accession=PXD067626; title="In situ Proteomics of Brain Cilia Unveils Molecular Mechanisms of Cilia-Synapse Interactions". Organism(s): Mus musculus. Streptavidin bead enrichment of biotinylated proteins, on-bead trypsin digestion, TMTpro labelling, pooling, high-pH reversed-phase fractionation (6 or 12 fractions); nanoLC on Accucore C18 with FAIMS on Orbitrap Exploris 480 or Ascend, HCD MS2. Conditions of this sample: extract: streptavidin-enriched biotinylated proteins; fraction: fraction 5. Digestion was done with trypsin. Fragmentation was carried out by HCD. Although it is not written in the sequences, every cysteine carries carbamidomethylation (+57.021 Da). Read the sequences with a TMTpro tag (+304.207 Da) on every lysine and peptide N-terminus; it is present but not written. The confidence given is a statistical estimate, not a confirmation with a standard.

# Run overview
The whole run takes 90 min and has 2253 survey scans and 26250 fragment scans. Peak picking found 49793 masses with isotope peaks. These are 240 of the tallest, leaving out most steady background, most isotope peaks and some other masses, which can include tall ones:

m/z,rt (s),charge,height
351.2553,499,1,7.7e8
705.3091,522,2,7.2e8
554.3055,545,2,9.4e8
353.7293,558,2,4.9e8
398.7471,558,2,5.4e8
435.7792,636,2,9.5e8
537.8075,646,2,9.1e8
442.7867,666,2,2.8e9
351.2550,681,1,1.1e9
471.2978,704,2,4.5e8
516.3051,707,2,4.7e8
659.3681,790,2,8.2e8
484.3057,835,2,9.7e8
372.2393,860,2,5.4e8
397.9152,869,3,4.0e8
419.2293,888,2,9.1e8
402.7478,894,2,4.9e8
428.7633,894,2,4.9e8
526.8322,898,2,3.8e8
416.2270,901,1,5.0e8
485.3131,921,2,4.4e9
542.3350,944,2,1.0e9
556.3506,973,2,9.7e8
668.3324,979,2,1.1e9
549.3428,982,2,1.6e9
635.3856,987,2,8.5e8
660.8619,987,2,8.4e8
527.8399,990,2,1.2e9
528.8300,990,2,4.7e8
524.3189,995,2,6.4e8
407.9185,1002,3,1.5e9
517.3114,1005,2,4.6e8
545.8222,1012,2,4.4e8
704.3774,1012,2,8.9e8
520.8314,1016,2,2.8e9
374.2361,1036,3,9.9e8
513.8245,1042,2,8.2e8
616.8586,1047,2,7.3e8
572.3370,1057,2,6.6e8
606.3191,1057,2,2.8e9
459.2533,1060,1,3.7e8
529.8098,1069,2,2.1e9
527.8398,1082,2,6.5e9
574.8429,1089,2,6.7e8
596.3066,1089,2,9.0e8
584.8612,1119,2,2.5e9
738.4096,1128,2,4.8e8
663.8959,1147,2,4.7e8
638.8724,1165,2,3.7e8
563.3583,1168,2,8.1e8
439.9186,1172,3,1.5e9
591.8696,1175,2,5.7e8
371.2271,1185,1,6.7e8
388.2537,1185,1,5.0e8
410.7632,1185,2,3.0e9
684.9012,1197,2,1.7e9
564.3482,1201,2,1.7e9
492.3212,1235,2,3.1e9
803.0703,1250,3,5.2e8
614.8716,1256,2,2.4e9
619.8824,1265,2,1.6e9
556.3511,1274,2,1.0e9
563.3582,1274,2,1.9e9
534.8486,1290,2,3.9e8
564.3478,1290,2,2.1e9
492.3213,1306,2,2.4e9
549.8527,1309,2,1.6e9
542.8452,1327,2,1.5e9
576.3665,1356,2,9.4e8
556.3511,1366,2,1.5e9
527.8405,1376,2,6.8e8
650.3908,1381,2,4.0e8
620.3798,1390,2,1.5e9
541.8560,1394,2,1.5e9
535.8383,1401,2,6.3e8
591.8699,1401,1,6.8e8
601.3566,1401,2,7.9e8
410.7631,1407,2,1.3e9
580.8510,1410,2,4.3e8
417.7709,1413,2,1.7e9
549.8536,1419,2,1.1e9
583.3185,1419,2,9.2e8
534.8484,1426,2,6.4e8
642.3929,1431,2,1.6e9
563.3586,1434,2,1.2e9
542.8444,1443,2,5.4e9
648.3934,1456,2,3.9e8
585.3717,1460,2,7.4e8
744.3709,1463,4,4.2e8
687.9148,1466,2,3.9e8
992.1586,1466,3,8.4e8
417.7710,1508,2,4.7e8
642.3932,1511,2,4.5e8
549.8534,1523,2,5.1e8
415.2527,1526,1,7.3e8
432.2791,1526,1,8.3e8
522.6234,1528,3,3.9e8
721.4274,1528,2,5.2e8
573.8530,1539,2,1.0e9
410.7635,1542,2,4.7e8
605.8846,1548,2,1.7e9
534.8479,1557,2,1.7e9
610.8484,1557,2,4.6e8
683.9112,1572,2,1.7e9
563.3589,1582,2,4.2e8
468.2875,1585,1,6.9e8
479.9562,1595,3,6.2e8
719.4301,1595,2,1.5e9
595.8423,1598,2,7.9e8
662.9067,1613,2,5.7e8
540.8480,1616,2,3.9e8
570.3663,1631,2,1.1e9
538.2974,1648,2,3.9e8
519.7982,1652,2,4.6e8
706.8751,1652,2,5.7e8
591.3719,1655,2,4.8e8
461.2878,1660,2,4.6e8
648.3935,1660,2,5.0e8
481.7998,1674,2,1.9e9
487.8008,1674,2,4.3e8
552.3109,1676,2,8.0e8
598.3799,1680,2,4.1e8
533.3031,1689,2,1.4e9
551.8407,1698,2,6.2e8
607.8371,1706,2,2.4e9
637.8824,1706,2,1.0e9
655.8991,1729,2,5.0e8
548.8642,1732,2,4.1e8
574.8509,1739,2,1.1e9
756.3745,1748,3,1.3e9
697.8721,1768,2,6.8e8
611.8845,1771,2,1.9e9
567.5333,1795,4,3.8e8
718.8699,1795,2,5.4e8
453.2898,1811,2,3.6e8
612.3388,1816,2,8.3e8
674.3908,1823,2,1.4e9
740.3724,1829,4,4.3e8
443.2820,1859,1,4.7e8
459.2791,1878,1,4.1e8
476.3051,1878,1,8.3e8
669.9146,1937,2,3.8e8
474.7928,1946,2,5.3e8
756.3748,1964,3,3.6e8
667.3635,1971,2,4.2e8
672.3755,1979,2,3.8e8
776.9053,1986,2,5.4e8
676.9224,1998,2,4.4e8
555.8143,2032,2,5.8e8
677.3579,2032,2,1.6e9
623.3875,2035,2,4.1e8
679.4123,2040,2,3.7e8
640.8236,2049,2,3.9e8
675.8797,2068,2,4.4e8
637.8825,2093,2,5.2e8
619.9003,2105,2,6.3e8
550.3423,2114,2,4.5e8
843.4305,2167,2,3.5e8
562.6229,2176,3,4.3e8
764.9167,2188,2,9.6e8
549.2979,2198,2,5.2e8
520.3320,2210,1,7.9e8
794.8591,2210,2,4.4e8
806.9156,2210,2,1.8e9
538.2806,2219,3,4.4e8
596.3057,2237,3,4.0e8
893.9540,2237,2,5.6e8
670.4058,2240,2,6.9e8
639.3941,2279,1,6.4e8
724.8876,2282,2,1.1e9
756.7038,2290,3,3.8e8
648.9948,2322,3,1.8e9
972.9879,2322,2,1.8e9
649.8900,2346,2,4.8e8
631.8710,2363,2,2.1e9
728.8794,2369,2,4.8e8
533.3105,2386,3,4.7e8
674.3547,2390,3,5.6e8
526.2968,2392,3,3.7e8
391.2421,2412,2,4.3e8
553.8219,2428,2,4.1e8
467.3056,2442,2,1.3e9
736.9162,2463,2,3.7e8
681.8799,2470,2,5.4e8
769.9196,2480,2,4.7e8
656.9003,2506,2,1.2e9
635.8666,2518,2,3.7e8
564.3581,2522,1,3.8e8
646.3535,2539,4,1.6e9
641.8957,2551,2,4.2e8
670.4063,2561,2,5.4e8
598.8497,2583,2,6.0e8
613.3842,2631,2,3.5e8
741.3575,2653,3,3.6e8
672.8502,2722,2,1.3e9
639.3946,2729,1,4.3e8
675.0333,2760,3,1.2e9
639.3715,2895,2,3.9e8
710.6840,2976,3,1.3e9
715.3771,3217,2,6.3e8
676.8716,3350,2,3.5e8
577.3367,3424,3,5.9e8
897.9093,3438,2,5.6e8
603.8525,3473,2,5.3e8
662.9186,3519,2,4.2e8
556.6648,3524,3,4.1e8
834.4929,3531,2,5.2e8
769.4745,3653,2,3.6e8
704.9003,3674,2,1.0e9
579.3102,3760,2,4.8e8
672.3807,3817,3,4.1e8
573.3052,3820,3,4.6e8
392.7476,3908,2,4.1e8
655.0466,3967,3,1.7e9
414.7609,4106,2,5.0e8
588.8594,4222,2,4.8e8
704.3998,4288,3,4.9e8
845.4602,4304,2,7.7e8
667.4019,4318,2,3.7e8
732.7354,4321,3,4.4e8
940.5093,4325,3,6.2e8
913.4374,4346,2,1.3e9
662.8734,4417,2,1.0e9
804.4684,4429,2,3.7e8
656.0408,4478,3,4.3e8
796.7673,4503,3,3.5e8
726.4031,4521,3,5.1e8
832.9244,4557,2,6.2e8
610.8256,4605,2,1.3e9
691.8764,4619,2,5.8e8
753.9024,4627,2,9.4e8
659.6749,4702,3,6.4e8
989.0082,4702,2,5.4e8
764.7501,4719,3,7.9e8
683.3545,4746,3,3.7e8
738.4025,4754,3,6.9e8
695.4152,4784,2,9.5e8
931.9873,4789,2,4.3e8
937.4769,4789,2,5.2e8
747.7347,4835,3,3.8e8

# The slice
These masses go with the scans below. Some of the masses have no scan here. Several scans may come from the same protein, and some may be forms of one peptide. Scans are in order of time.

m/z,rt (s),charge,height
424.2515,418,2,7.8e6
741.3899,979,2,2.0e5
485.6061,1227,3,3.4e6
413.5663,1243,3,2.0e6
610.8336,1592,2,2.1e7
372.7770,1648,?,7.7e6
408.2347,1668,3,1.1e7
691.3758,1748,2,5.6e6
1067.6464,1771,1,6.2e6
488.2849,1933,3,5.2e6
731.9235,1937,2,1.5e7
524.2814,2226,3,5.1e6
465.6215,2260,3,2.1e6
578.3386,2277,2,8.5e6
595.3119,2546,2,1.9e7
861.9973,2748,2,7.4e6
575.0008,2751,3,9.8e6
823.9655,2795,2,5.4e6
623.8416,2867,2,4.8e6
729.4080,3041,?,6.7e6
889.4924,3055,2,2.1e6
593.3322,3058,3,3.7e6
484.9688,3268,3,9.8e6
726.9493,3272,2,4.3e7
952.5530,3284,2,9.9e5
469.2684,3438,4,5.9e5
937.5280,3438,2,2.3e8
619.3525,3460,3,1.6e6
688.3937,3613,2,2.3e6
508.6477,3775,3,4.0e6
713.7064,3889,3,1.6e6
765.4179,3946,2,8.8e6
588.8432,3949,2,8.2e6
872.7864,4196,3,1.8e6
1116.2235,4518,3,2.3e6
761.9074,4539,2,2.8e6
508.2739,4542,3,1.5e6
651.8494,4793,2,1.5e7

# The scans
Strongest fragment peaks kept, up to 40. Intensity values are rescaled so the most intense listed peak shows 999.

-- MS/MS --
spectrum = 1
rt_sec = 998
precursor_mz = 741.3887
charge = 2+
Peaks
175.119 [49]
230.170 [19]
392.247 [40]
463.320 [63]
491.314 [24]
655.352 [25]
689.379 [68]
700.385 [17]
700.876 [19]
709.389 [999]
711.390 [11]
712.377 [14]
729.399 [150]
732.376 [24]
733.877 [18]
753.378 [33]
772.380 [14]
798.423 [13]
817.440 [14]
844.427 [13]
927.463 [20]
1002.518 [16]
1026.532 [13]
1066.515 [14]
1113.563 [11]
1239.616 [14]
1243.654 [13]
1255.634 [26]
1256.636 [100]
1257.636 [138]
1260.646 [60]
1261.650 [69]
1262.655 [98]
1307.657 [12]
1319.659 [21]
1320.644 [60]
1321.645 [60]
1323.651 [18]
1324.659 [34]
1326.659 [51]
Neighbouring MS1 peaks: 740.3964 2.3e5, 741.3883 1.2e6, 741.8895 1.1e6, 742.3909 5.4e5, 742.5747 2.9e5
Peptide call: SVM[+15.9949]DQANLQR
Match confidence: 99%
Interpreted peaks:
y1	175.119
b1	392.247
a2	463.320
b2	491.314
b4-CH4SO	689.379
prec-CH4SO++	709.389
y6-NH3	712.377
y6	729.399
prec-H2O++	732.376
b4	753.378
b5-CH4SO	817.440
y7	844.427
y8-CH4SO	927.463
b7-CH4SO	1002.518
y9-CH4SO	1026.532
b7	1066.515
b9-CH4SO	1243.654
b9	1307.657

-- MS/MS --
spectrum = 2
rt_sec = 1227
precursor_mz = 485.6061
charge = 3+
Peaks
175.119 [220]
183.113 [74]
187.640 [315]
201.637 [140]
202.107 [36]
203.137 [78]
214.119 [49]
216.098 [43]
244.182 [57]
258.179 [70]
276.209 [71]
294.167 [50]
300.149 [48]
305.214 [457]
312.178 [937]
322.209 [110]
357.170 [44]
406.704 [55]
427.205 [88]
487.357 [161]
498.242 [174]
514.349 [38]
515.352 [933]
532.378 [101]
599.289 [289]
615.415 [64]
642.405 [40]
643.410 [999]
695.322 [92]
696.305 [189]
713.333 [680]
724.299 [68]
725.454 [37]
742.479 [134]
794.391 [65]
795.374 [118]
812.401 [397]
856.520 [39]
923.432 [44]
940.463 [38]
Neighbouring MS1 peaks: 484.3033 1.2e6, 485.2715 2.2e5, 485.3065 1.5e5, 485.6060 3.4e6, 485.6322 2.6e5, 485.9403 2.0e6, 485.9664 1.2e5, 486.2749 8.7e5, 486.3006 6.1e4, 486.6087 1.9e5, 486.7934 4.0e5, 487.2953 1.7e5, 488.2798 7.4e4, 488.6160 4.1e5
Peptide call: PLQVNTADHR
Match confidence: 99%
Interpreted peaks:
y1	175.119
internal VN	214.119
internal NT	216.098
y2-H2O	294.167
y5++	300.149
cleaved tag	305.214
y2	312.178
y6++	357.170
y7++	406.704
y3	427.205
a2	487.357
y4	498.242
b2	515.352
y5	599.289
a3	615.415
b3	643.410
y6-H2O	695.322
y6-NH3	696.305
y6	713.333
b4-NH3	725.454
b4	742.479
y7-H2O	794.391
y7-NH3	795.374
y7	812.401
b5	856.520
y8-NH3	923.432
y8	940.463

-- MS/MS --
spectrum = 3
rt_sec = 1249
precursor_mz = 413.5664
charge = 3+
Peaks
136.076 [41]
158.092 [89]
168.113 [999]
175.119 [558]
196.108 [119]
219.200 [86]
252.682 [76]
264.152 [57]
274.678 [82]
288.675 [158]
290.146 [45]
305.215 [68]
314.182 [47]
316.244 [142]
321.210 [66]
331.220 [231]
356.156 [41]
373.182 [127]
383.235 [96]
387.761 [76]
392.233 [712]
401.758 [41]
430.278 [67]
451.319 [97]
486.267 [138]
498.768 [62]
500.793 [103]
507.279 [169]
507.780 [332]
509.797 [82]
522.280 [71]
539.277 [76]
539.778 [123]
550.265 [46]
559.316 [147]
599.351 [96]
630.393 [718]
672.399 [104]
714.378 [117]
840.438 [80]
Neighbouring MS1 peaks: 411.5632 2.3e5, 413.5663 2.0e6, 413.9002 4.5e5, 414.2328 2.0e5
Peptide call: RDILM[+15.9949]DR
Match confidence: 99%
Interpreted peaks:
y1-NH3	158.092
y1	175.119
b2++	288.675
y2	290.146
cleaved tag	305.215
y3-CH4SO	373.182
prec-CH4SO+++	392.233
b4++	401.758
y4-CH4SO	486.267
y4	550.265
b2-NH3	559.316
y5-CH4SO	599.351
b3-NH3	672.399
y6-CH4SO	714.378

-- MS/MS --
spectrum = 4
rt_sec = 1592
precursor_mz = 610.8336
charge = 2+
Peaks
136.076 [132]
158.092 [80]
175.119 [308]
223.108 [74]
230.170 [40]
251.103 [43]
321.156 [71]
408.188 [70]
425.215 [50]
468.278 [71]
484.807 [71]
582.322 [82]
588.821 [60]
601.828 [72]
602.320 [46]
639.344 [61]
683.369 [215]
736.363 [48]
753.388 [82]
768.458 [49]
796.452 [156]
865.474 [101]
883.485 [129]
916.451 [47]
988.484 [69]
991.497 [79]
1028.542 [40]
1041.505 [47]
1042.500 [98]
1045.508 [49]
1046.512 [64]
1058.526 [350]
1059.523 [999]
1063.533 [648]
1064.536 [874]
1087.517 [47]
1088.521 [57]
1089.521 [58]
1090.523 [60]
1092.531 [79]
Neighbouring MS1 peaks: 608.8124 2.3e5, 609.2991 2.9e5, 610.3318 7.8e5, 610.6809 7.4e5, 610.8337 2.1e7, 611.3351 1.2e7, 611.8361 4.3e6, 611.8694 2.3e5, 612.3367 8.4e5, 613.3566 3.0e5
Peptide call: YNTISYR
Match confidence: 99%
Interpreted peaks:
imm Y	136.076
y1-NH3	158.092
y1	175.119
y2-NH3	321.156
y3-NH3	408.188
y3	425.215
b1	468.278
b2	582.322
prec-H2O++	601.828
prec-NH3++	602.320
y5	639.344
b3	683.369
y6-NH3	736.363
y6	753.388
a4	768.458
b4	796.452
b5-H2O	865.474
b5	883.485
b6-H2O	1028.542

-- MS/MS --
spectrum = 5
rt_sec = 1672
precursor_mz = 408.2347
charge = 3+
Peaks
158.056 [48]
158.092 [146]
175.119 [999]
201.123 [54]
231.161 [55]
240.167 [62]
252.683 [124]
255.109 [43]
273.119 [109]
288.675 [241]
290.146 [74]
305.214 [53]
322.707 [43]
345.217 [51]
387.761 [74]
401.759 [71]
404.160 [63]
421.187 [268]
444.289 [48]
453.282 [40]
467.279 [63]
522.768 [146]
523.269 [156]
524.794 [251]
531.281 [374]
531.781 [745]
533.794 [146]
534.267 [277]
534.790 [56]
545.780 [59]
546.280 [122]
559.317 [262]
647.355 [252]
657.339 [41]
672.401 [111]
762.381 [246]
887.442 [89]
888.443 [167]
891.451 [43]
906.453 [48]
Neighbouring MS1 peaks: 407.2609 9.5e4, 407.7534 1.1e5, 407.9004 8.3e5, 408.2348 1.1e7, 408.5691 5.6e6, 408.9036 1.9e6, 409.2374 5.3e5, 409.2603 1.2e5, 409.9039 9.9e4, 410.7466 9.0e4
Against scan 3, this peptide measures about 16.00 Da lighter. Shared peaks include that scan's b2++, b4++, y1 and y2. Moved by the same mass: that scan's y4 to 534.267.
Peptide call: RDILMDR
Match confidence: 99%
Interpreted peaks:
y1-NH3	158.092
y1	175.119
b1++	231.161
y2-NH3	273.119
b2++	288.675
y2	290.146
cleaved tag	305.214
b3++	345.217
b4++	401.759
y3-NH3	404.160
y3	421.187
b5++	467.279
b6++	524.794
y4	534.267
b2-NH3	559.317
y5	647.355
b3-NH3	672.401
y6	762.381

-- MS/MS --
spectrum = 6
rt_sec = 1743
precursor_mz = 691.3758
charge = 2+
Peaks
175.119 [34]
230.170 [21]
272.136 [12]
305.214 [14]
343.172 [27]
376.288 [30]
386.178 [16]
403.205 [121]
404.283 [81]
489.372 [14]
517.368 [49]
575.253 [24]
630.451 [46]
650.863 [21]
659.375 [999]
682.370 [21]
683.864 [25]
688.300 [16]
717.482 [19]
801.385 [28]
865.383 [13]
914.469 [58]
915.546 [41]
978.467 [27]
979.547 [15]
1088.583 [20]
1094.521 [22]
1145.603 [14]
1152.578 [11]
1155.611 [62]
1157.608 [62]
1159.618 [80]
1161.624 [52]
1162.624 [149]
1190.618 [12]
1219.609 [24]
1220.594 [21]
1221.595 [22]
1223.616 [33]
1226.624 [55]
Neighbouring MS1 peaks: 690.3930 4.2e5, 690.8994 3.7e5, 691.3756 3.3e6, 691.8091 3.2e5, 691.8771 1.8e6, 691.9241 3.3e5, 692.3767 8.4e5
Peptide call: VILSM[+15.9949]DNNR
Match confidence: 99%
Interpreted peaks:
y1	175.119
y2-NH3	272.136
cleaved tag	305.214
a1	376.288
y3-NH3	386.178
y3	403.205
b1	404.283
a2	489.372
b2	517.368
b3	630.451
prec-CH4SO++	659.375
prec-H2O++	682.370
y6-CH4SO	688.300
b4	717.482
y7-CH4SO	801.385
y7	865.383
y8-CH4SO	914.469
b6-CH4SO	915.546
y8	978.467
b6	979.547

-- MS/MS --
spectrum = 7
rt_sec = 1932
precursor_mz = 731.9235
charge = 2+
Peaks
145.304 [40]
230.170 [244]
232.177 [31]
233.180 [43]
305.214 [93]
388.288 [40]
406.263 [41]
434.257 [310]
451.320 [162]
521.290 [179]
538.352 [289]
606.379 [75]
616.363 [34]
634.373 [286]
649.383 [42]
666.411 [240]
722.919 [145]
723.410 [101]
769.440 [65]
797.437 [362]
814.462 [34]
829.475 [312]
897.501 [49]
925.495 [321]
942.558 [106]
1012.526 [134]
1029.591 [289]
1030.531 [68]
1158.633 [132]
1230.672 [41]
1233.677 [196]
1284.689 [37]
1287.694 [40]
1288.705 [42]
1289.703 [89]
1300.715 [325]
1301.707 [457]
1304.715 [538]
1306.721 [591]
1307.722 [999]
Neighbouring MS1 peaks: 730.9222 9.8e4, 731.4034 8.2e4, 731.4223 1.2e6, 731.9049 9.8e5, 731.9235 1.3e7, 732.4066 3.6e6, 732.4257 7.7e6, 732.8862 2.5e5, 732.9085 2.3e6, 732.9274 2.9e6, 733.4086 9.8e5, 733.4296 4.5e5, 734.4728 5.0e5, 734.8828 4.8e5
Peptide call: ESLYQSK
Match confidence: 99%
Interpreted peaks:
cleaved tag	305.214
a1	406.263
b1	434.257
y1	451.320
b2	521.290
y2	538.352
a3	606.379
b3-H2O	616.363
b3	634.373
y3-NH3	649.383
y3	666.411
prec-H2O++	722.919
prec-NH3++	723.410
a4	769.440
b4	797.437
y4	829.475
a5	897.501
b5	925.495
y5	942.558
b6	1012.526
y6	1029.591

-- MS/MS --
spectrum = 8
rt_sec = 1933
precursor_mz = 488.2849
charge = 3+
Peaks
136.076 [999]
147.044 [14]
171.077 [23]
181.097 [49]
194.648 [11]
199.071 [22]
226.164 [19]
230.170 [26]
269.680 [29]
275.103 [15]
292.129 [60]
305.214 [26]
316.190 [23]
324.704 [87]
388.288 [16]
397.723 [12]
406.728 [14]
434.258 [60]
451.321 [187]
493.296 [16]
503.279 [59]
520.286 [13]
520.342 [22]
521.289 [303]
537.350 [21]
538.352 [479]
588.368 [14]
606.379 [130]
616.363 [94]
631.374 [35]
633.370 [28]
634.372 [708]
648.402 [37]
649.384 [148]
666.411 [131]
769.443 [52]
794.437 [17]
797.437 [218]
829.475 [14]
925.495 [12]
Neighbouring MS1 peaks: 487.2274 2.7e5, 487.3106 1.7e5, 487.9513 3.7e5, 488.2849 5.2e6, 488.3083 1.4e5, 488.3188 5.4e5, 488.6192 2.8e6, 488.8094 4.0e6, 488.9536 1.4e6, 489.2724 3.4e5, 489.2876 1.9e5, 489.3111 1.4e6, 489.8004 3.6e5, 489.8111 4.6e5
Same neutral mass as scan 7, at another charge and at about the same time. The peaks in common include that scan's b2, b3, b4, b5, y1, y2, y3 and y4.
Peptide call: ESLYQSK
Match confidence: 99%
Interpreted peaks:
imm Y	136.076
y1++	226.164
y2++	269.680
internal YQ	292.129
cleaved tag	305.214
y3-H2O++	324.704
y4-NH3++	406.728
b1	434.258
y1	451.321
a2	493.296
b2-H2O	503.279
y2-H2O	520.342
b2	521.289
y2	538.352
a3	606.379
b3-H2O	616.363
b3	634.372
y3-H2O	648.402
y3-NH3	649.384
y3	666.411
a4	769.443
b4	797.437
y4	829.475
b5	925.495

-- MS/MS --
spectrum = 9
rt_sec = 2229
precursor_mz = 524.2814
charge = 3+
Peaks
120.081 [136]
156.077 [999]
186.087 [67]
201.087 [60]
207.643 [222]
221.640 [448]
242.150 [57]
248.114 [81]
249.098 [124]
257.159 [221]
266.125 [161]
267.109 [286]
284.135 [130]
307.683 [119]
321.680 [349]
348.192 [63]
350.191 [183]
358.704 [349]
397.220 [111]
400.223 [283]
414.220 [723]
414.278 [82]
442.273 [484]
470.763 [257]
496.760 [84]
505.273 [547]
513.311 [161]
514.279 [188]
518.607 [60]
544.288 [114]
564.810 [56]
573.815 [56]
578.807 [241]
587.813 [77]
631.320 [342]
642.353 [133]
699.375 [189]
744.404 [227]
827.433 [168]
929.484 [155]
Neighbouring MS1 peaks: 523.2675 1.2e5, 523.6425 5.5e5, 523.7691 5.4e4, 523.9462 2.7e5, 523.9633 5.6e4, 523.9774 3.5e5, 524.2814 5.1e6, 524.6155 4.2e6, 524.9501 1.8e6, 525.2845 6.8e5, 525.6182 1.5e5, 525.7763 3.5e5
Peptide call: HAEGQLSFIQH
Match confidence: 99%
Interpreted peaks:
imm F	120.081
y1	156.077
internal GQ	186.087
internal AE	201.087
b1++	221.640
internal QL	242.150
b2++	257.159
y2-H2O	266.125
y2-NH3	267.109
y2	284.135
b3++	321.680
internal LSF	348.192
b4++	350.191
y3	397.220
b5++	414.220
a1	414.278
b1	442.273
b6++	470.763
b7-H2O++	505.273
b2	513.311
b7++	514.279
prec-NH3+++	518.607
y4	544.288
b8-H2O++	578.807
b8++	587.813
y5	631.320
b3	642.353
b4	699.375
y6	744.404
b5	827.433
y8	929.484

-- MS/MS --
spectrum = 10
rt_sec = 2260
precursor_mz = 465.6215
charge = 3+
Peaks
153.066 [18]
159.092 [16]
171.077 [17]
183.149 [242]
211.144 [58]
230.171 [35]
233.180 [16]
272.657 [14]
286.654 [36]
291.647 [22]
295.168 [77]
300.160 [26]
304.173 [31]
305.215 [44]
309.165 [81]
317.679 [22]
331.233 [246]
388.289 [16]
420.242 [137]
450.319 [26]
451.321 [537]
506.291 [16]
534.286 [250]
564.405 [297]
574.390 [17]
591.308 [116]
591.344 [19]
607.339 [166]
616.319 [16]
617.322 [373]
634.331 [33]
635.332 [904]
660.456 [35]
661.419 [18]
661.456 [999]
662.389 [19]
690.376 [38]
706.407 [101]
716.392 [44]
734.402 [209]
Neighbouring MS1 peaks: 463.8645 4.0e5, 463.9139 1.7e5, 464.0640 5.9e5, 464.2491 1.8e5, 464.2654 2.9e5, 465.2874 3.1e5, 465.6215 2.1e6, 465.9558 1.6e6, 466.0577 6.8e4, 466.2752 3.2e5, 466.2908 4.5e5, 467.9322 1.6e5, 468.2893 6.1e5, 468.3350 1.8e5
Peptide call: DNTVPLK
Match confidence: 95%
Interpreted peaks:
internal PL-CO	183.149
internal PL	211.144
cleaved tag	305.215
y3++	331.233
b1	420.242
y1	451.321
a2	506.291
b2	534.286
y2	564.405
a3	607.339
b3-H2O	617.322
b3	635.332
y3	661.456
a4	706.407
b4-H2O	716.392
b4	734.402

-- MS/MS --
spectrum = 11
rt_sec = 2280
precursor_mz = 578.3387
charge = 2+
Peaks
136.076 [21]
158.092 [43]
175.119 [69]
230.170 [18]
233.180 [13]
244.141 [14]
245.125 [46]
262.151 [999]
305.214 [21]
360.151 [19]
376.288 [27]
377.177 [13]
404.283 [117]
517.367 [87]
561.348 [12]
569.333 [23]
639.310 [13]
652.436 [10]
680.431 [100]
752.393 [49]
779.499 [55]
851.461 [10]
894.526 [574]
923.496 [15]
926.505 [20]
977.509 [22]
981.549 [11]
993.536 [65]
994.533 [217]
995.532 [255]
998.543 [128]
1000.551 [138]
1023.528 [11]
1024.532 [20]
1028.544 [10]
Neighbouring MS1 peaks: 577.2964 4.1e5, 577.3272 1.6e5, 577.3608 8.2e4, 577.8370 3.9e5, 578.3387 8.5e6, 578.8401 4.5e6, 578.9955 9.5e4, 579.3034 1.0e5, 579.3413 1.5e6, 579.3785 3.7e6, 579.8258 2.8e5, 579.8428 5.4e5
Peptide call: VLYVDSR
Match confidence: 99%
Interpreted peaks:
imm Y	136.076
y1-NH3	158.092
y1	175.119
y2-H2O	244.141
y2-NH3	245.125
y2	262.151
cleaved tag	305.214
y3-NH3	360.151
a1	376.288
y3	377.177
b1	404.283
b2	517.367
prec-H2O++	569.333
y5	639.310
a3	652.436
b3	680.431
y6	752.393
b4	779.499
b5	894.526
b6	981.549

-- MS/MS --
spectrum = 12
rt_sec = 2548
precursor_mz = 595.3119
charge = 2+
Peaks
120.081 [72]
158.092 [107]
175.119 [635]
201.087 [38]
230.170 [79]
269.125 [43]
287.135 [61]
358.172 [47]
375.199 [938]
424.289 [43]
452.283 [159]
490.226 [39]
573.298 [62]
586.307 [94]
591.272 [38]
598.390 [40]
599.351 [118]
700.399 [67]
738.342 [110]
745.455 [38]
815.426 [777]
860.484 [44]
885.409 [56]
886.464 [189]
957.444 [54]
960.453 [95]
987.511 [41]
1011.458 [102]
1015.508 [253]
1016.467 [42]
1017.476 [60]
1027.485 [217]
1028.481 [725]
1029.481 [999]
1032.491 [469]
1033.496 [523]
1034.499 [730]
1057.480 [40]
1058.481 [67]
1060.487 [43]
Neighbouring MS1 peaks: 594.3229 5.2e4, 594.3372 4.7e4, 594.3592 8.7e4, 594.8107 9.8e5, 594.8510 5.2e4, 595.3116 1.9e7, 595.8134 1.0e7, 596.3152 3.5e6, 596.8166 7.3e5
Peptide call: FFTDAER
Match confidence: 99%
Interpreted peaks:
imm F	120.081
y1-NH3	158.092
y1	175.119
internal AE	201.087
y2-NH3	287.135
y3-NH3	358.172
y3	375.199
a1	424.289
b1	452.283
y4	490.226
prec-H2O++	586.307
y5	591.272
b2	599.351
b3	700.399
y6	738.342
b4	815.426
b5	886.464
a6	987.511
b6	1015.508

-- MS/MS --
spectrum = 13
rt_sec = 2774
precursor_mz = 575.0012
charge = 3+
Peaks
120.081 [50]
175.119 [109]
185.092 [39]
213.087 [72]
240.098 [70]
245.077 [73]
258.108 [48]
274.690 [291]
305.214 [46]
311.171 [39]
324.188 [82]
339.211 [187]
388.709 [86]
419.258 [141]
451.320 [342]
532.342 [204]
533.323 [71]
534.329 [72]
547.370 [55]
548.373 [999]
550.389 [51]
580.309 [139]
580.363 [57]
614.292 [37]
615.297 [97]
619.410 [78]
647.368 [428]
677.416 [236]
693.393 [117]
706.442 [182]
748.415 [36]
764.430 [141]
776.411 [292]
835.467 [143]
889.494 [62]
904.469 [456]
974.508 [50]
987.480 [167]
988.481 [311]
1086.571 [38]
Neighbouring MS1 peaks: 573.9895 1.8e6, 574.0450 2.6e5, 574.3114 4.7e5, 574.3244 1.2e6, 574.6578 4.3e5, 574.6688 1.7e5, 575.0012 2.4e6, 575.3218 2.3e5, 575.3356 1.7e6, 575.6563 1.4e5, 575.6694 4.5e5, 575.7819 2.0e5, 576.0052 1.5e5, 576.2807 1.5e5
Peptide call: NLDEQLSAPK
Match confidence: 99%
Interpreted peaks:
internal EQ-H2O	240.098
internal DE	245.077
internal EQ	258.108
y2++	274.690
cleaved tag	305.214
b1	419.258
y1	451.320
b2	532.342
y2	548.373
y3	619.410
b3	647.368
y4	706.442
a4	748.415
b4	776.411
b5	904.469
b7-H2O	1086.571

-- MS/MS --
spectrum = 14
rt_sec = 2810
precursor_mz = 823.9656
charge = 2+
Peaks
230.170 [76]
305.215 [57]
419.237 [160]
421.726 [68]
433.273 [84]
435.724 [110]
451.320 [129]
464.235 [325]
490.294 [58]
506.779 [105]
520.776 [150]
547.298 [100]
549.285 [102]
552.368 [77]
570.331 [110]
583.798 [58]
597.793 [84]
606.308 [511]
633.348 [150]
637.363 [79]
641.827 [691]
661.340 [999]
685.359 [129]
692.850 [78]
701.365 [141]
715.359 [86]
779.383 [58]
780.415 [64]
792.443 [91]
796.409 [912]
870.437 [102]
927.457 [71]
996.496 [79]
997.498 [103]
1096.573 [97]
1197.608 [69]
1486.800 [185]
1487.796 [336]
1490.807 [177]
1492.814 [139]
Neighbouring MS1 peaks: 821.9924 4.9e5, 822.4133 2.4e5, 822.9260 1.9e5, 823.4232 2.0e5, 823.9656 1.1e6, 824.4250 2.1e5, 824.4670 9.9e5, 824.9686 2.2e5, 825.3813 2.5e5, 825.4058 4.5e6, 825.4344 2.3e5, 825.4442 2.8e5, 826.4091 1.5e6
Peptide call: NAFTEEVTK
Match confidence: 90%
Interpreted peaks:
cleaved tag	305.215
y1	451.320
b2	490.294
y2	552.368
b3	637.363
b6	996.496

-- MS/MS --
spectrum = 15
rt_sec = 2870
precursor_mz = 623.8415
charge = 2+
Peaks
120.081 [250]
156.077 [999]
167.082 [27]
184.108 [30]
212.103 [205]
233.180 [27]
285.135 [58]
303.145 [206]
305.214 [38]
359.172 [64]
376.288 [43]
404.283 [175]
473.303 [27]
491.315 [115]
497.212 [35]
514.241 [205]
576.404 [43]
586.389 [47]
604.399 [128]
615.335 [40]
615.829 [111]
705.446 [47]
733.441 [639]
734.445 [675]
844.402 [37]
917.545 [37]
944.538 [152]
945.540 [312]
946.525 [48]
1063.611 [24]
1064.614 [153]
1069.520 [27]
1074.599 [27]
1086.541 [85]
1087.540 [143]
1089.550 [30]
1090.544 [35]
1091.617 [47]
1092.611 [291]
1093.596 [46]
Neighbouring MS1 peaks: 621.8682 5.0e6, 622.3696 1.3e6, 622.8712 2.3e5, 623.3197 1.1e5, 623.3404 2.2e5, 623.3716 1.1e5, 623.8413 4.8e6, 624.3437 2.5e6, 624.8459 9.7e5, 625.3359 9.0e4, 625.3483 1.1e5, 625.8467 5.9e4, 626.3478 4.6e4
Peptide call: VSIEPNFH
Match confidence: 99%
Interpreted peaks:
imm F	120.081
y1	156.077
internal PN-CO	184.108
internal PN	212.103
y2-H2O	285.135
y2	303.145
cleaved tag	305.214
internal PNF	359.172
a1	376.288
b1	404.283
b2-H2O	473.303
b2	491.315
y4-NH3	497.212
y4	514.241
a3	576.404
b3-H2O	586.389
b3	604.399
a4	705.446
b4	733.441
b6	944.538

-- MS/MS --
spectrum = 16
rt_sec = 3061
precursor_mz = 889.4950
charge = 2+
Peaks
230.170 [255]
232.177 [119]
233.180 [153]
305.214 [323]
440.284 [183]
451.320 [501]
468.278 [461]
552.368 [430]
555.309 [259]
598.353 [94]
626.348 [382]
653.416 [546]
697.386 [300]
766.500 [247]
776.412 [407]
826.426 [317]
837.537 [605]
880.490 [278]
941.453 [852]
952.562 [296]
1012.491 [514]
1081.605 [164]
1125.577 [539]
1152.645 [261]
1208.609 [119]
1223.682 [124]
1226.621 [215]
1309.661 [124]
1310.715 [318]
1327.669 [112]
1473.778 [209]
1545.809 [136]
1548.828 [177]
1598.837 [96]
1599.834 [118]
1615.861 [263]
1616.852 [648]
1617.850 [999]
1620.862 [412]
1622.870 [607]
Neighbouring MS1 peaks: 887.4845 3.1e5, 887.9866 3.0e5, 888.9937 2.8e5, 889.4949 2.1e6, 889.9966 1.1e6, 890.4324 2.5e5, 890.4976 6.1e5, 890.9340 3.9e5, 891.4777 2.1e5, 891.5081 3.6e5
Peptide call: YSAAEDALTTK
Match confidence: 99%
Interpreted peaks:
cleaved tag	305.214
a1	440.284
y1	451.320
b1	468.278
y2	552.368
b2	555.309
a3	598.353
b3	626.348
y3	653.416
b4	697.386
y4	766.500
b5	826.426
y5	837.537
prec-H2O++	880.490
b6	941.453
y6	952.562
b7	1012.491
y7	1081.605
b8	1125.577
y8	1152.645
b9-H2O	1208.609
y9	1223.682
b9	1226.621
b10-H2O	1309.661
y10	1310.715
b10	1327.669

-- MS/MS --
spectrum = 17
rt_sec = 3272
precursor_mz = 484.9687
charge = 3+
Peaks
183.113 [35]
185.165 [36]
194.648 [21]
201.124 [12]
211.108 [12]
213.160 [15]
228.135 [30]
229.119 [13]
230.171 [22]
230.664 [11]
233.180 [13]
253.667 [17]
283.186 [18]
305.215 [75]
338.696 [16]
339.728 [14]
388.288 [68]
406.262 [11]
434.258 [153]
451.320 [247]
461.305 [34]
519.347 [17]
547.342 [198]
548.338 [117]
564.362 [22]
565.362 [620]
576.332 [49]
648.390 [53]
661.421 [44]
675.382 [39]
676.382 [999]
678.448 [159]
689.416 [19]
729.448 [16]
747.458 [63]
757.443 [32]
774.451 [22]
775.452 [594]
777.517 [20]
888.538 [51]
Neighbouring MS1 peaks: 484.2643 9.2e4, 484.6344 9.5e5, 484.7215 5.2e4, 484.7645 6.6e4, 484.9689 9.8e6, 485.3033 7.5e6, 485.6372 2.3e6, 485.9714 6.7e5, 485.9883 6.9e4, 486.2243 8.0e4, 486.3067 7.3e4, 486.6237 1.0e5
Peptide call: EIEVLNK
Match confidence: 98%
Interpreted peaks:
internal VL-CO	185.165
internal EV-CO	201.124
internal EV-H2O	211.108
internal VL	213.160
internal LN	228.135
internal EV	229.119
y2++	283.186
cleaved tag	305.215
y3++	339.728
a1	406.262
b1	434.258
y1	451.320
a2	519.347
b2	547.342
y2-NH3	548.338
y2	565.362
a3	648.390
y3-NH3	661.421
b3	676.382
y3	678.448
a4	747.458
b4-H2O	757.443
b4	775.452
y4	777.517
b5	888.538

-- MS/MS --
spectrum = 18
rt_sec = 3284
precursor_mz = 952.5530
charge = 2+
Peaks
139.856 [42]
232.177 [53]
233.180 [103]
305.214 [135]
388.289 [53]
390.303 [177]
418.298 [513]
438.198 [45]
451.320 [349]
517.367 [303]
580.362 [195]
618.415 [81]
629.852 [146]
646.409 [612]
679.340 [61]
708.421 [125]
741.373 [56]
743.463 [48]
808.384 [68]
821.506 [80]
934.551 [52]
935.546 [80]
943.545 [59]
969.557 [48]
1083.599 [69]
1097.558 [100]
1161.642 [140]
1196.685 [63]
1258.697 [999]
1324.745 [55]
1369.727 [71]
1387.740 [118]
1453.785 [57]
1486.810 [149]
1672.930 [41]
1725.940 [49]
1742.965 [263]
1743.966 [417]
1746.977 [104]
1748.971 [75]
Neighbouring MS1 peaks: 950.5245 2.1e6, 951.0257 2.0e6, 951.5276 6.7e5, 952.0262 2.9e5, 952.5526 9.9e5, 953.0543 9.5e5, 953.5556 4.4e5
Peptide call: IVEPPENIQEK
Match confidence: 99%
Interpreted peaks:
cleaved tag	305.214
a1	390.303
b1	418.298
internal PPEN	438.198
y1	451.320
b2	517.367
y2	580.362
a3	618.415
y8++	629.852
b3	646.409
internal PPENIQ	679.340
y3	708.421
b4	743.463
y4	821.506
y5	935.546
prec-H2O++	943.545
b6	969.557
b7	1083.599
y7	1161.642
b8	1196.685
y8	1258.697
b9	1324.745
y9-H2O	1369.727
y9	1387.740
b10	1453.785
y10	1486.810

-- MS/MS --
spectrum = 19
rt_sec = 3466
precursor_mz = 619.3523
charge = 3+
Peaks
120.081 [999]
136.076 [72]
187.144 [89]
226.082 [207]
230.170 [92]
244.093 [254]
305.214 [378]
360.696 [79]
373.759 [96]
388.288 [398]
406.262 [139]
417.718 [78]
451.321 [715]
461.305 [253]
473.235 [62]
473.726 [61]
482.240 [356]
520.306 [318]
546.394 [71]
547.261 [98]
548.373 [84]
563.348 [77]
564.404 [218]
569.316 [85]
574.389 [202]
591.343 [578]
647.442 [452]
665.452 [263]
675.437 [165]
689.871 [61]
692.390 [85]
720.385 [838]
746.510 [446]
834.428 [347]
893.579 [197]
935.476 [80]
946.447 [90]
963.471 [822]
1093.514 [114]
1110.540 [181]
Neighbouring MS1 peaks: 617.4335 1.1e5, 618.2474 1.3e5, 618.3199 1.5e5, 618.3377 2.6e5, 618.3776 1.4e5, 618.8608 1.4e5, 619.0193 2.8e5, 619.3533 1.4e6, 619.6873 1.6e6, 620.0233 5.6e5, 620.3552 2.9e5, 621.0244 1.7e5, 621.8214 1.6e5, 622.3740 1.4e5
Peptide call: TNAENEFVT[-18.0106]IK
Match confidence: 90%
Interpreted peaks:
imm F	120.081
internal EN-H2O	226.082
internal EN	244.093
cleaved tag	305.214
y4++	373.759
b1	406.262
y1	451.321
b2	520.306
y2-H2O	546.394
a3	563.348
y2	564.404
b3	591.343
y3	647.442
a4	692.390
b4	720.385
y4	746.510
b5	834.428
y5	893.579
a6	935.476
b6-NH3	946.447
b6	963.471
b7-NH3	1093.514
b7	1110.540

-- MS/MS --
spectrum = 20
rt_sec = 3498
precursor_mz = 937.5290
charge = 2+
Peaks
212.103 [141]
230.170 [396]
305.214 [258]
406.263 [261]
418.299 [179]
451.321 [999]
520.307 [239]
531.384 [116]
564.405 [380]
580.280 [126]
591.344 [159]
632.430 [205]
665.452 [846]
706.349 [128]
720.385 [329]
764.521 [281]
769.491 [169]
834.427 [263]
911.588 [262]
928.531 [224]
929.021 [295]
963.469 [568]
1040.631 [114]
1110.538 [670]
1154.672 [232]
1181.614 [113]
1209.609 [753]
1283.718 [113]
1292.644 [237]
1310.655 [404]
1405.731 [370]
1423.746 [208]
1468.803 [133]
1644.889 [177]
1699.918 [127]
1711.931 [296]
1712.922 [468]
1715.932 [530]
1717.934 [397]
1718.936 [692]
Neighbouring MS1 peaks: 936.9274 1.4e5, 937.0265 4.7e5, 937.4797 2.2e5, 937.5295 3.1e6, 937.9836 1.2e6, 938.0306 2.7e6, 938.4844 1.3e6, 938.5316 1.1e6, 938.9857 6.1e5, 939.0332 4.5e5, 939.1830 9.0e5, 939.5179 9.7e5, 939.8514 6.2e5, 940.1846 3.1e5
Compared with scan 19, this peptide measures about 18.01 Da heavier. Shared peaks include scan 19's b2, b3, b4, b5, b6, b7, y1 and y2. Shifted by that mass: scan 19's y3 to 665.452, y4 to 764.521, y5 to 911.588.
Peptide call: TNAENEFVTIK
Match confidence: 99%
Interpreted peaks:
cleaved tag	305.214
b1	406.263
y1	451.321
b2	520.307
y2	564.405
b3	591.344
y3	665.452
b4	720.385
y4	764.521
b5	834.427
y5	911.588
prec-H2O++	928.531
prec-NH3++	929.021
b6	963.469
y6	1040.631
b7	1110.538
y7	1154.672
a8	1181.614
b8	1209.609
y8	1283.718
b9-H2O	1292.644
b9	1310.655
b10-H2O	1405.731
b10	1423.746
y10	1468.803

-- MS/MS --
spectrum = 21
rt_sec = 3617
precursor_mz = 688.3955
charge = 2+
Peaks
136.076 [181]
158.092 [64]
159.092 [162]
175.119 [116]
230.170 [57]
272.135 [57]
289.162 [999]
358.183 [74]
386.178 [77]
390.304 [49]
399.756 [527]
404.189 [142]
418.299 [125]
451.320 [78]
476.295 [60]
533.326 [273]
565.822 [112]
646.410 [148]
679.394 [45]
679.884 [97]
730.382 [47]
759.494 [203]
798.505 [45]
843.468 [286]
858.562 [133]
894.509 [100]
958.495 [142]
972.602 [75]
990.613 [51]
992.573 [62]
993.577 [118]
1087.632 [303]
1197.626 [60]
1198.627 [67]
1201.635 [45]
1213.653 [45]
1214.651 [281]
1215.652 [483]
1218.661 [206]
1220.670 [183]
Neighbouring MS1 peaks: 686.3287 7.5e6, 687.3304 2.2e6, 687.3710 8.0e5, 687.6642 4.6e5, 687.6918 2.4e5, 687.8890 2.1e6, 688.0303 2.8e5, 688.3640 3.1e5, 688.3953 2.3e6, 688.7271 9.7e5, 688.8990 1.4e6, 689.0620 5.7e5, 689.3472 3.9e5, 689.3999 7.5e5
Peptide call: IDILVNN[+0.9840]GGR
Match confidence: 99%
Interpreted peaks:
y1-NH3	158.092
y1	175.119
y3-NH3	272.135
y3	289.162
y4-H2O	386.178
a1	390.304
y4	404.189
b1	418.299
b2	533.326
b3	646.410
prec-H2O++	679.394
prec-NH3++	679.884
y7	730.382
b4	759.494
y8	843.468
b5	858.562
y9	958.495
b6	972.602
b7	1087.632

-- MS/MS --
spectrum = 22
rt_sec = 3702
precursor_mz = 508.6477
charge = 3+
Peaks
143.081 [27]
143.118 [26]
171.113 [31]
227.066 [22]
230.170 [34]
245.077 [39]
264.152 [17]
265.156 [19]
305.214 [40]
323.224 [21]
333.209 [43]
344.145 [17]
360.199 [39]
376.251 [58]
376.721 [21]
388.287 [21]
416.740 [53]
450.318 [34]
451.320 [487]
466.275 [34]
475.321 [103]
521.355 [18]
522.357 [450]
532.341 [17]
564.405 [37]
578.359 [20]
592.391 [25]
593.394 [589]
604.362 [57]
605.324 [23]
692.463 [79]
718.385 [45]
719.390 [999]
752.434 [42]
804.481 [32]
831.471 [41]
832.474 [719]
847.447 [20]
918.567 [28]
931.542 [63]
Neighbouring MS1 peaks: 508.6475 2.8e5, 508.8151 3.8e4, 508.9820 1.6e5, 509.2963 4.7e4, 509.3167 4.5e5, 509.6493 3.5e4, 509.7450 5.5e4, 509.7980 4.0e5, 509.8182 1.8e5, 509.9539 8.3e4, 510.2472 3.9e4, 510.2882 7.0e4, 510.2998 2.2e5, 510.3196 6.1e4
Peptide call: AVEDLVAAK
Match confidence: 99%
Interpreted peaks:
internal AA	143.081
internal VA-CO	143.118
internal VA	171.113
internal ED-H2O	227.066
internal ED	245.077
cleaved tag	305.214
internal VED	344.145
b1	376.251
y1	451.320
b2	475.321
y2	522.357
y3	593.394
b3	604.362
y4	692.463
b4	719.390
a5	804.481
b5	832.474
b6	931.542

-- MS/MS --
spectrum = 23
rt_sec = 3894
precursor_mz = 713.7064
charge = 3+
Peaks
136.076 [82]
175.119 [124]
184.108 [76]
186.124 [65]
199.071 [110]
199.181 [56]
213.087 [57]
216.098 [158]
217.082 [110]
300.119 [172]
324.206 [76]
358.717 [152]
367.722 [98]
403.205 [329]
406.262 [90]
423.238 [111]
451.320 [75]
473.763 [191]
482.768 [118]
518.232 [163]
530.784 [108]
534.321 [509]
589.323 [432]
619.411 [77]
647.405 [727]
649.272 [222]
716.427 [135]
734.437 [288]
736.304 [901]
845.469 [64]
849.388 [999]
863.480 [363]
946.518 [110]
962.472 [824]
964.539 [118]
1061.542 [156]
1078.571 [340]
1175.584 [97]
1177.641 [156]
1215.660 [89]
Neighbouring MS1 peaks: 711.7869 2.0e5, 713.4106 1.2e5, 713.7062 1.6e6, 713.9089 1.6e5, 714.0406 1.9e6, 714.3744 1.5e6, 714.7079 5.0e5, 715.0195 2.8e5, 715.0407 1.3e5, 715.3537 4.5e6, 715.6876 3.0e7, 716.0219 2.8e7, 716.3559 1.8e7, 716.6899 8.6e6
Peptide call: TQISETNVILSMDNNR
Match confidence: 99%
Interpreted peaks:
y1	175.119
internal SE-H2O	199.071
internal TN	216.098
internal SE	217.082
y3	403.205
b1	406.262
y4	518.232
b2	534.321
a3	619.411
b3	647.405
y5	649.272
b4-H2O	716.427
b4	734.437
y6	736.304
b5-H2O	845.469
y7	849.388
b5	863.480
b6-H2O	946.518
y8	962.472
y9	1061.542
b7	1078.571
y10	1175.584
b8	1177.641

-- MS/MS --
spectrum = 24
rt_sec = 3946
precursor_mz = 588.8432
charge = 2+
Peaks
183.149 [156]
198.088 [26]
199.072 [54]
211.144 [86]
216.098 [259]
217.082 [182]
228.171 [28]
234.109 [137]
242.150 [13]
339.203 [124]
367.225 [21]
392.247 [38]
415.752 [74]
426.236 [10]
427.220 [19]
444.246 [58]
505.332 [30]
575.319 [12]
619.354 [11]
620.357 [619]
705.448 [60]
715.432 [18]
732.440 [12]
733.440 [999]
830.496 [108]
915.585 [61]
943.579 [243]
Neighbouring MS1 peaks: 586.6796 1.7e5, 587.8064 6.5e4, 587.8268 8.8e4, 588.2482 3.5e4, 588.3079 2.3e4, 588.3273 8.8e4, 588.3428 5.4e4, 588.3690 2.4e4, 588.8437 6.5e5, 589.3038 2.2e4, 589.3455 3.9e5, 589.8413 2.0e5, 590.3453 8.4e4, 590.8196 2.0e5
Peptide call: SIDLPIQS
Match confidence: 99%
Interpreted peaks:
internal LP-CO	183.149
internal LP	211.144
y2-H2O	216.098
y2-NH3	217.082
y2	234.109
internal IQ	242.150
internal PIQ	339.203
b1	392.247
y4-H2O	426.236
y4-NH3	427.220
y4	444.246
b2	505.332
b3	620.357
a4	705.448
b4-H2O	715.432
b4	733.440
b5	830.496
a6	915.585
b6	943.579

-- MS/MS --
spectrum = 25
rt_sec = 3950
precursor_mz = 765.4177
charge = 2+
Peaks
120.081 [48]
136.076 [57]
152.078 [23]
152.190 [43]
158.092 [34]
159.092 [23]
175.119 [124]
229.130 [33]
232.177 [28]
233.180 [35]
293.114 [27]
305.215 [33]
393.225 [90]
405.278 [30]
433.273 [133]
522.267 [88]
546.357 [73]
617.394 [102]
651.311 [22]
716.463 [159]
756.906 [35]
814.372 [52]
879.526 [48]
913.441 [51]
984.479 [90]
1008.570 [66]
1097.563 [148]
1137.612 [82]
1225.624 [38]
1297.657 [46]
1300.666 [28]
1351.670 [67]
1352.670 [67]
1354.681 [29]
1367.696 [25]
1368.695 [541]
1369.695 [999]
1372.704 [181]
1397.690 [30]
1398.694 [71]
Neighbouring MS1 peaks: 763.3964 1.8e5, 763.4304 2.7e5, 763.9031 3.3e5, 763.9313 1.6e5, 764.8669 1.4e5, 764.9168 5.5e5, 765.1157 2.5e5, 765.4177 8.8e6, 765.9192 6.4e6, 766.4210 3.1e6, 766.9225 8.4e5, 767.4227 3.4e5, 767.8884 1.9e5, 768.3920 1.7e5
Peptide call: QLAVYEEFAR
Match confidence: 99%
Interpreted peaks:
imm F	120.081
imm Y	136.076
y1-NH3	158.092
y1	175.119
y2-NH3	229.130
internal YE	293.114
cleaved tag	305.215
y3	393.225
a1	405.278
b1	433.273
y4	522.267
b2	546.357
b3	617.394
y5	651.311
b4	716.463
prec-NH3++	756.906
y6	814.372
b5	879.526
y7	913.441
y8	984.479
b6	1008.570
y9	1097.563
b7	1137.612

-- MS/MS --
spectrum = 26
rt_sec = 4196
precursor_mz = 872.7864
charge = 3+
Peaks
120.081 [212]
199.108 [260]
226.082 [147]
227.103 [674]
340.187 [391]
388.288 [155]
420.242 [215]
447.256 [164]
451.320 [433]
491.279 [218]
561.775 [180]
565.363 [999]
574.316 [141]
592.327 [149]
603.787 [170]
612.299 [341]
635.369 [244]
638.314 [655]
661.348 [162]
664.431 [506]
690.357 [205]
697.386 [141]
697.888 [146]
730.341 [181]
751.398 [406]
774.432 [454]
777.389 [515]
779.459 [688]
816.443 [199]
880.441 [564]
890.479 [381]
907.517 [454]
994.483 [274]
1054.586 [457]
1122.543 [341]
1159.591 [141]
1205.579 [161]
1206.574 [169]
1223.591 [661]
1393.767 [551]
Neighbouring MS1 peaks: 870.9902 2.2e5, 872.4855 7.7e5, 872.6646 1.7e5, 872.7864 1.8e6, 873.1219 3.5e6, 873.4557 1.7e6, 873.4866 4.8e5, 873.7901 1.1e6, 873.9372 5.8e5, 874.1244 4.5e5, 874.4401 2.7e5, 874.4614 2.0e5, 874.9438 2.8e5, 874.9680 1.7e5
Peptide call: DAM[+15.9949]LENQTPELFQDVNK
Match confidence: 99%
Interpreted peaks:
imm F	120.081
internal TP	199.108
internal PE	227.103
internal PEL	340.187
b1	420.242
y1	451.320
b2	491.279
y2	565.363
b3-CH4SO	574.316
b3	638.314
y3	664.431
y9++	697.386
y9++ iso1	697.888
internal PELFQD	730.341
b4	751.398
y4	779.459
b5-CH4SO	816.443
b5	880.441
y5	907.517
b6	994.483
y6	1054.586
b7	1122.543
b8-CH4SO	1159.591
b8-H2O	1205.579
b8-NH3	1206.574
b8	1223.591
y9	1393.767

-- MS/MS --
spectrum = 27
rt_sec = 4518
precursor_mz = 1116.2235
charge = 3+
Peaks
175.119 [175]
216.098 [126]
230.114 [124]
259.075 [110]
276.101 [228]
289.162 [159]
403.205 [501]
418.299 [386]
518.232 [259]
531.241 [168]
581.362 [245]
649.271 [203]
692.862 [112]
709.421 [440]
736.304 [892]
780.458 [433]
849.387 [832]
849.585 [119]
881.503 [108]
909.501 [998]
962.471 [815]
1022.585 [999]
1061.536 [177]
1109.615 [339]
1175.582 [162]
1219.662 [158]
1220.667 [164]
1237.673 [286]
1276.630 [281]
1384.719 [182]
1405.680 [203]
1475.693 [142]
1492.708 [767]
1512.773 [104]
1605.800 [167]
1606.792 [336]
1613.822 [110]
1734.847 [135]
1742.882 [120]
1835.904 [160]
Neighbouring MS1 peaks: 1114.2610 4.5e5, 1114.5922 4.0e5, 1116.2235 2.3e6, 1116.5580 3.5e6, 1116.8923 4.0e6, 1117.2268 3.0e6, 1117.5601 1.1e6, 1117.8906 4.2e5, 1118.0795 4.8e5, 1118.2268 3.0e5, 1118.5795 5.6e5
Compared with scan 23, this peptide measures about 1207.55 Da heavier. The peaks in common include scan 23's y3, y4, y5, y6, y7, y8, y9 and y10. Moved by the same mass: scan 23's b1 to 1613.822 (b11 here).
Peptide call: LYQAELSQM[+15.9949]QTQISETNVILSMDNNR
Match confidence: 99%
Interpreted peaks:
y1	175.119
internal SQ	216.098
internal QT	230.114
internal QM[+15.9949]	276.101
y2	289.162
y3	403.205
b1	418.299
y4	518.232
b2	581.362
y5	649.271
b3	709.421
y6	736.304
b4	780.458
y7	849.387
a5	881.503
b5	909.501
y8	962.471
b6	1022.585
y9	1061.536
b7	1109.615
y10	1175.582
b8-H2O	1219.662
b8-H2O iso1	1220.667
b8	1237.673
y11	1276.630
b9	1384.719
y12	1405.680
y13-NH3	1475.693
y13	1492.708
b10	1512.773
y14	1605.800
b11	1613.822

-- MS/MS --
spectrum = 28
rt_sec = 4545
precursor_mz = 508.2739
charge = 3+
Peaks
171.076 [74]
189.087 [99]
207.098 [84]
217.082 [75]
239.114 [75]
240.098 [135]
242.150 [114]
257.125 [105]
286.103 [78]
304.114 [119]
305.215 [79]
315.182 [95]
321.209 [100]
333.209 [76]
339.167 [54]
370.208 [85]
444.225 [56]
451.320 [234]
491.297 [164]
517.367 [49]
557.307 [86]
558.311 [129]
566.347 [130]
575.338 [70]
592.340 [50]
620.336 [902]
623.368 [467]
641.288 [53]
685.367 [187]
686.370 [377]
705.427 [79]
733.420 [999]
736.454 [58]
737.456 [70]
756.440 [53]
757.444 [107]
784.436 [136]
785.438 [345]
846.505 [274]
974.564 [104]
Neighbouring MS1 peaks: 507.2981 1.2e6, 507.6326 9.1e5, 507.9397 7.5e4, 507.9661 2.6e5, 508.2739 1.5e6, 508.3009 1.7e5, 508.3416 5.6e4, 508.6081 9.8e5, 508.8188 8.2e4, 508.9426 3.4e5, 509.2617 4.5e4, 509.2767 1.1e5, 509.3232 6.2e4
Peptide call: WELLQQVDTS
Match confidence: 99%
Interpreted peaks:
y2-H2O	189.087
y2	207.098
internal DT	217.082
internal LQ	242.150
internal QQ	257.125
y3-H2O	304.114
cleaved tag	305.215
internal LQQ	370.208
b1	491.297
a2	592.340
b2	620.336
a3	705.427
b3	733.420
b4	846.505
b5	974.564

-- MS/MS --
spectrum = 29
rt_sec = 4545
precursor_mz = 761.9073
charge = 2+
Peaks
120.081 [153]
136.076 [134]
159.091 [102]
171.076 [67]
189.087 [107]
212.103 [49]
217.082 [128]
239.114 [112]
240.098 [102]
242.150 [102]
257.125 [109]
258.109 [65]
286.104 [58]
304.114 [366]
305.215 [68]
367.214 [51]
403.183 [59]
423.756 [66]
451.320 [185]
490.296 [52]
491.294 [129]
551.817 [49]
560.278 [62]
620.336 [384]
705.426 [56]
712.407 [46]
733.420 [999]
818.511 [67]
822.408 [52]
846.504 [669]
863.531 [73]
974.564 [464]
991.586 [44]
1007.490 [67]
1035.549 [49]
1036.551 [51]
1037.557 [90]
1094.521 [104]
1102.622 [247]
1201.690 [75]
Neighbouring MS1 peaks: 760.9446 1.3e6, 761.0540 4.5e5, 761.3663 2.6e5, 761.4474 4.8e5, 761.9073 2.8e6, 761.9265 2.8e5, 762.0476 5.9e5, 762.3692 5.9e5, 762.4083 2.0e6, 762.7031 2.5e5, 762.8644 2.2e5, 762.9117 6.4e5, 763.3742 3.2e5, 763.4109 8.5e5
Same neutral mass as scan 28, at another charge and at about the same time. Recurring here: scan 28's b1, b2, b3, b4 and b5.
Peptide call: WELLQQVDTS
Match confidence: 99%
Interpreted peaks:
imm W	159.091
y2-H2O	189.087
internal DT	217.082
internal LQ	242.150
internal QQ	257.125
y3-H2O	304.114
cleaved tag	305.215
y4-H2O	403.183
b1	491.294
b2	620.336
a3	705.426
b3	733.420
a4	818.511
b4	846.504
b5	974.564
b6	1102.622
b7	1201.690

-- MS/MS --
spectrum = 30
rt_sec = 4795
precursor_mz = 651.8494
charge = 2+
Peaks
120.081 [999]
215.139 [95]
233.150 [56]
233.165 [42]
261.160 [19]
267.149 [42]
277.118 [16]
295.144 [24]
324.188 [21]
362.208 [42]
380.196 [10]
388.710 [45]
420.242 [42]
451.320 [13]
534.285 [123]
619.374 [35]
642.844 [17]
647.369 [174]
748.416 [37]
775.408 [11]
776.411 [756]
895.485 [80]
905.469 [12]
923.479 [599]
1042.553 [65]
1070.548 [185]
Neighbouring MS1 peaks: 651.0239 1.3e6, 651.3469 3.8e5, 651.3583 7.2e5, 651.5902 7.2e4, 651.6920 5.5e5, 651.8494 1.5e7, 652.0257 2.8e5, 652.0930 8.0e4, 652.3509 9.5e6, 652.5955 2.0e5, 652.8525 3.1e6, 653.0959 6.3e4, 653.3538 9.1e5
Peptide call: DNLEFFLT
Match confidence: 99%
Interpreted peaks:
imm F	120.081
y2-H2O	215.139
y2	233.150
internal FL-CO	233.165
internal FL	261.160
internal FF-CO	267.149
internal EF	277.118
internal FF	295.144
y3-H2O	362.208
b1	420.242
b2	534.285
a3	619.374
prec-H2O++	642.844
b3	647.369
a4	748.416
b4	776.411
a5	895.485
b5-H2O	905.469
b5	923.479
a6	1042.553
b6	1070.548

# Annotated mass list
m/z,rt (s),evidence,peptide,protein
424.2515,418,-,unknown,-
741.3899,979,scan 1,SVM[+15.9949]DQANLQR,Hspa4l
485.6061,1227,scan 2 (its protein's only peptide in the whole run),PLQVNTADHR,Faf2 (rests on one peptide)
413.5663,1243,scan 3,RDILM[+15.9949]DR,Cnot1
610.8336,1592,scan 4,YNTISYR,Ermn
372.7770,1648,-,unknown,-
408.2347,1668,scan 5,RDILMDR,Cnot1
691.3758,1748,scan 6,VILSM[+15.9949]DNNR,"KRT1 of Homo sapiens (or a close relative), a contaminant"
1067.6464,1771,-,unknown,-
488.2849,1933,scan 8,ESLYQSK,"KRT1 of Homo sapiens (or a close relative), a contaminant"
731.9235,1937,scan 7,ESLYQSK,"KRT1 of Homo sapiens (or a close relative), a contaminant"
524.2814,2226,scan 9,HAEGQLSFIQH,Cnot1
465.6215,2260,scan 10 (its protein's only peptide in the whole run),DNTVPLK,"birA of Escherichia coli, a contaminant (rests on one peptide)"
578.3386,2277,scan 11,VLYVDSR,Crym
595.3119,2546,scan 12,FFTDAER,Hspa4l (or a close relative)
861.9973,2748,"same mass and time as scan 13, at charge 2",NLDEQLSAPK,Cnot1
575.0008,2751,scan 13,NLDEQLSAPK,Cnot1
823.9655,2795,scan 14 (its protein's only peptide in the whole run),NAFTEEVTK,Dhrs7 (rests on one peptide)
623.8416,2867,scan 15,VSIEPNFH,Cnot1
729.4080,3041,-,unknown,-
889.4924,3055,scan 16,YSAAEDALTTK,Crym
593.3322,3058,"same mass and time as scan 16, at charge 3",YSAAEDALTTK,Crym
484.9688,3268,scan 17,EIEVLNK,Ola1
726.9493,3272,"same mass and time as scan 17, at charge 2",EIEVLNK,Ola1
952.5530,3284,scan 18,IVEPPENIQEK,Cnot1
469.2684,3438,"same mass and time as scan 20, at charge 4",TNAENEFVTIK,"KRT1 of Homo sapiens (or a close relative), a contaminant"
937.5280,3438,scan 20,TNAENEFVTIK,"KRT1 of Homo sapiens (or a close relative), a contaminant"
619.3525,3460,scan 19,TNAENEFVT[-18.0106]IK,"KRT1 of Homo sapiens (or a close relative), a contaminant"
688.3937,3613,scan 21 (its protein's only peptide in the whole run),IDILVNN[+0.9840]GGR,Dhrs7 (rests on one peptide)
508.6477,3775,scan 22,AVEDLVAAK,Crym
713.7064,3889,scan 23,TQISETNVILSMDNNR,"KRT1 of Homo sapiens (or a close relative), a contaminant"
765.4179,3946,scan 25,QLAVYEEFAR,Cnot1
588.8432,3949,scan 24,SIDLPIQS,Hspa4l
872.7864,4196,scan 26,DAM[+15.9949]LENQTPELFQDVNK,Fasn
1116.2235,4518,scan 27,LYQAELSQM[+15.9949]QTQISETNVILSMDNNR,"KRT1 of Homo sapiens (or a close relative), a contaminant"
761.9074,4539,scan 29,WELLQQVDTS,"KRT1 of Homo sapiens (or a close relative), a contaminant"
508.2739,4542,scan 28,WELLQQVDTS,"KRT1 of Homo sapiens (or a close relative), a contaminant"
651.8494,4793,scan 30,DNLEFFLT,Fasn

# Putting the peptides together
- Scans 1, 12 and 24: 3 peptides of Heat shock 70 kDa protein 4L (Hspa4l, P48722). These scans cover residues 147-153, 323-332 and 579-586 of its 838 residues. 1 of the peptides could also come from a close relative.
- Scans 3, 5, 9, 13, 15, 18 and 25: 6 peptides of CCR4-NOT transcription complex subunit 1 (Cnot1, Q6ZQ08). These scans cover residues 232-238, 401-411, 1087-1097, 1138-1145, 1310-1319 and 1567-1576 of its 2375 residues.
- Scans 6, 7, 8, 19, 20, 23, 27, 28 and 29: 6 peptides of Keratin, type II cytoskeletal 1 (KRT1, P04264, Homo sapiens), a common contaminant. These scans cover residues 212-221, 278-288, 318-343 and 370-376 of its 644 residues. 1 of the peptides could also come from a close relative.
- Scans 11, 16 and 22: 3 peptides of Ketimine reductase mu-crystallin (Crym, O54983). These scans cover residues 65-75, 244-250 and 295-303 of its 313 residues.
- Scans 14 and 21: 2 peptides of Dehydrogenase/reductase SDR family member 7 (Dhrs7, Q9CXR1). These scans cover residues 132-141 and 244-252 of its 338 residues.
- Scans 26 and 30: 2 peptides of Fatty acid synthase (Fasn, P19096). These scans cover residues 791-798 and 1970-1986 of its 2504 residues.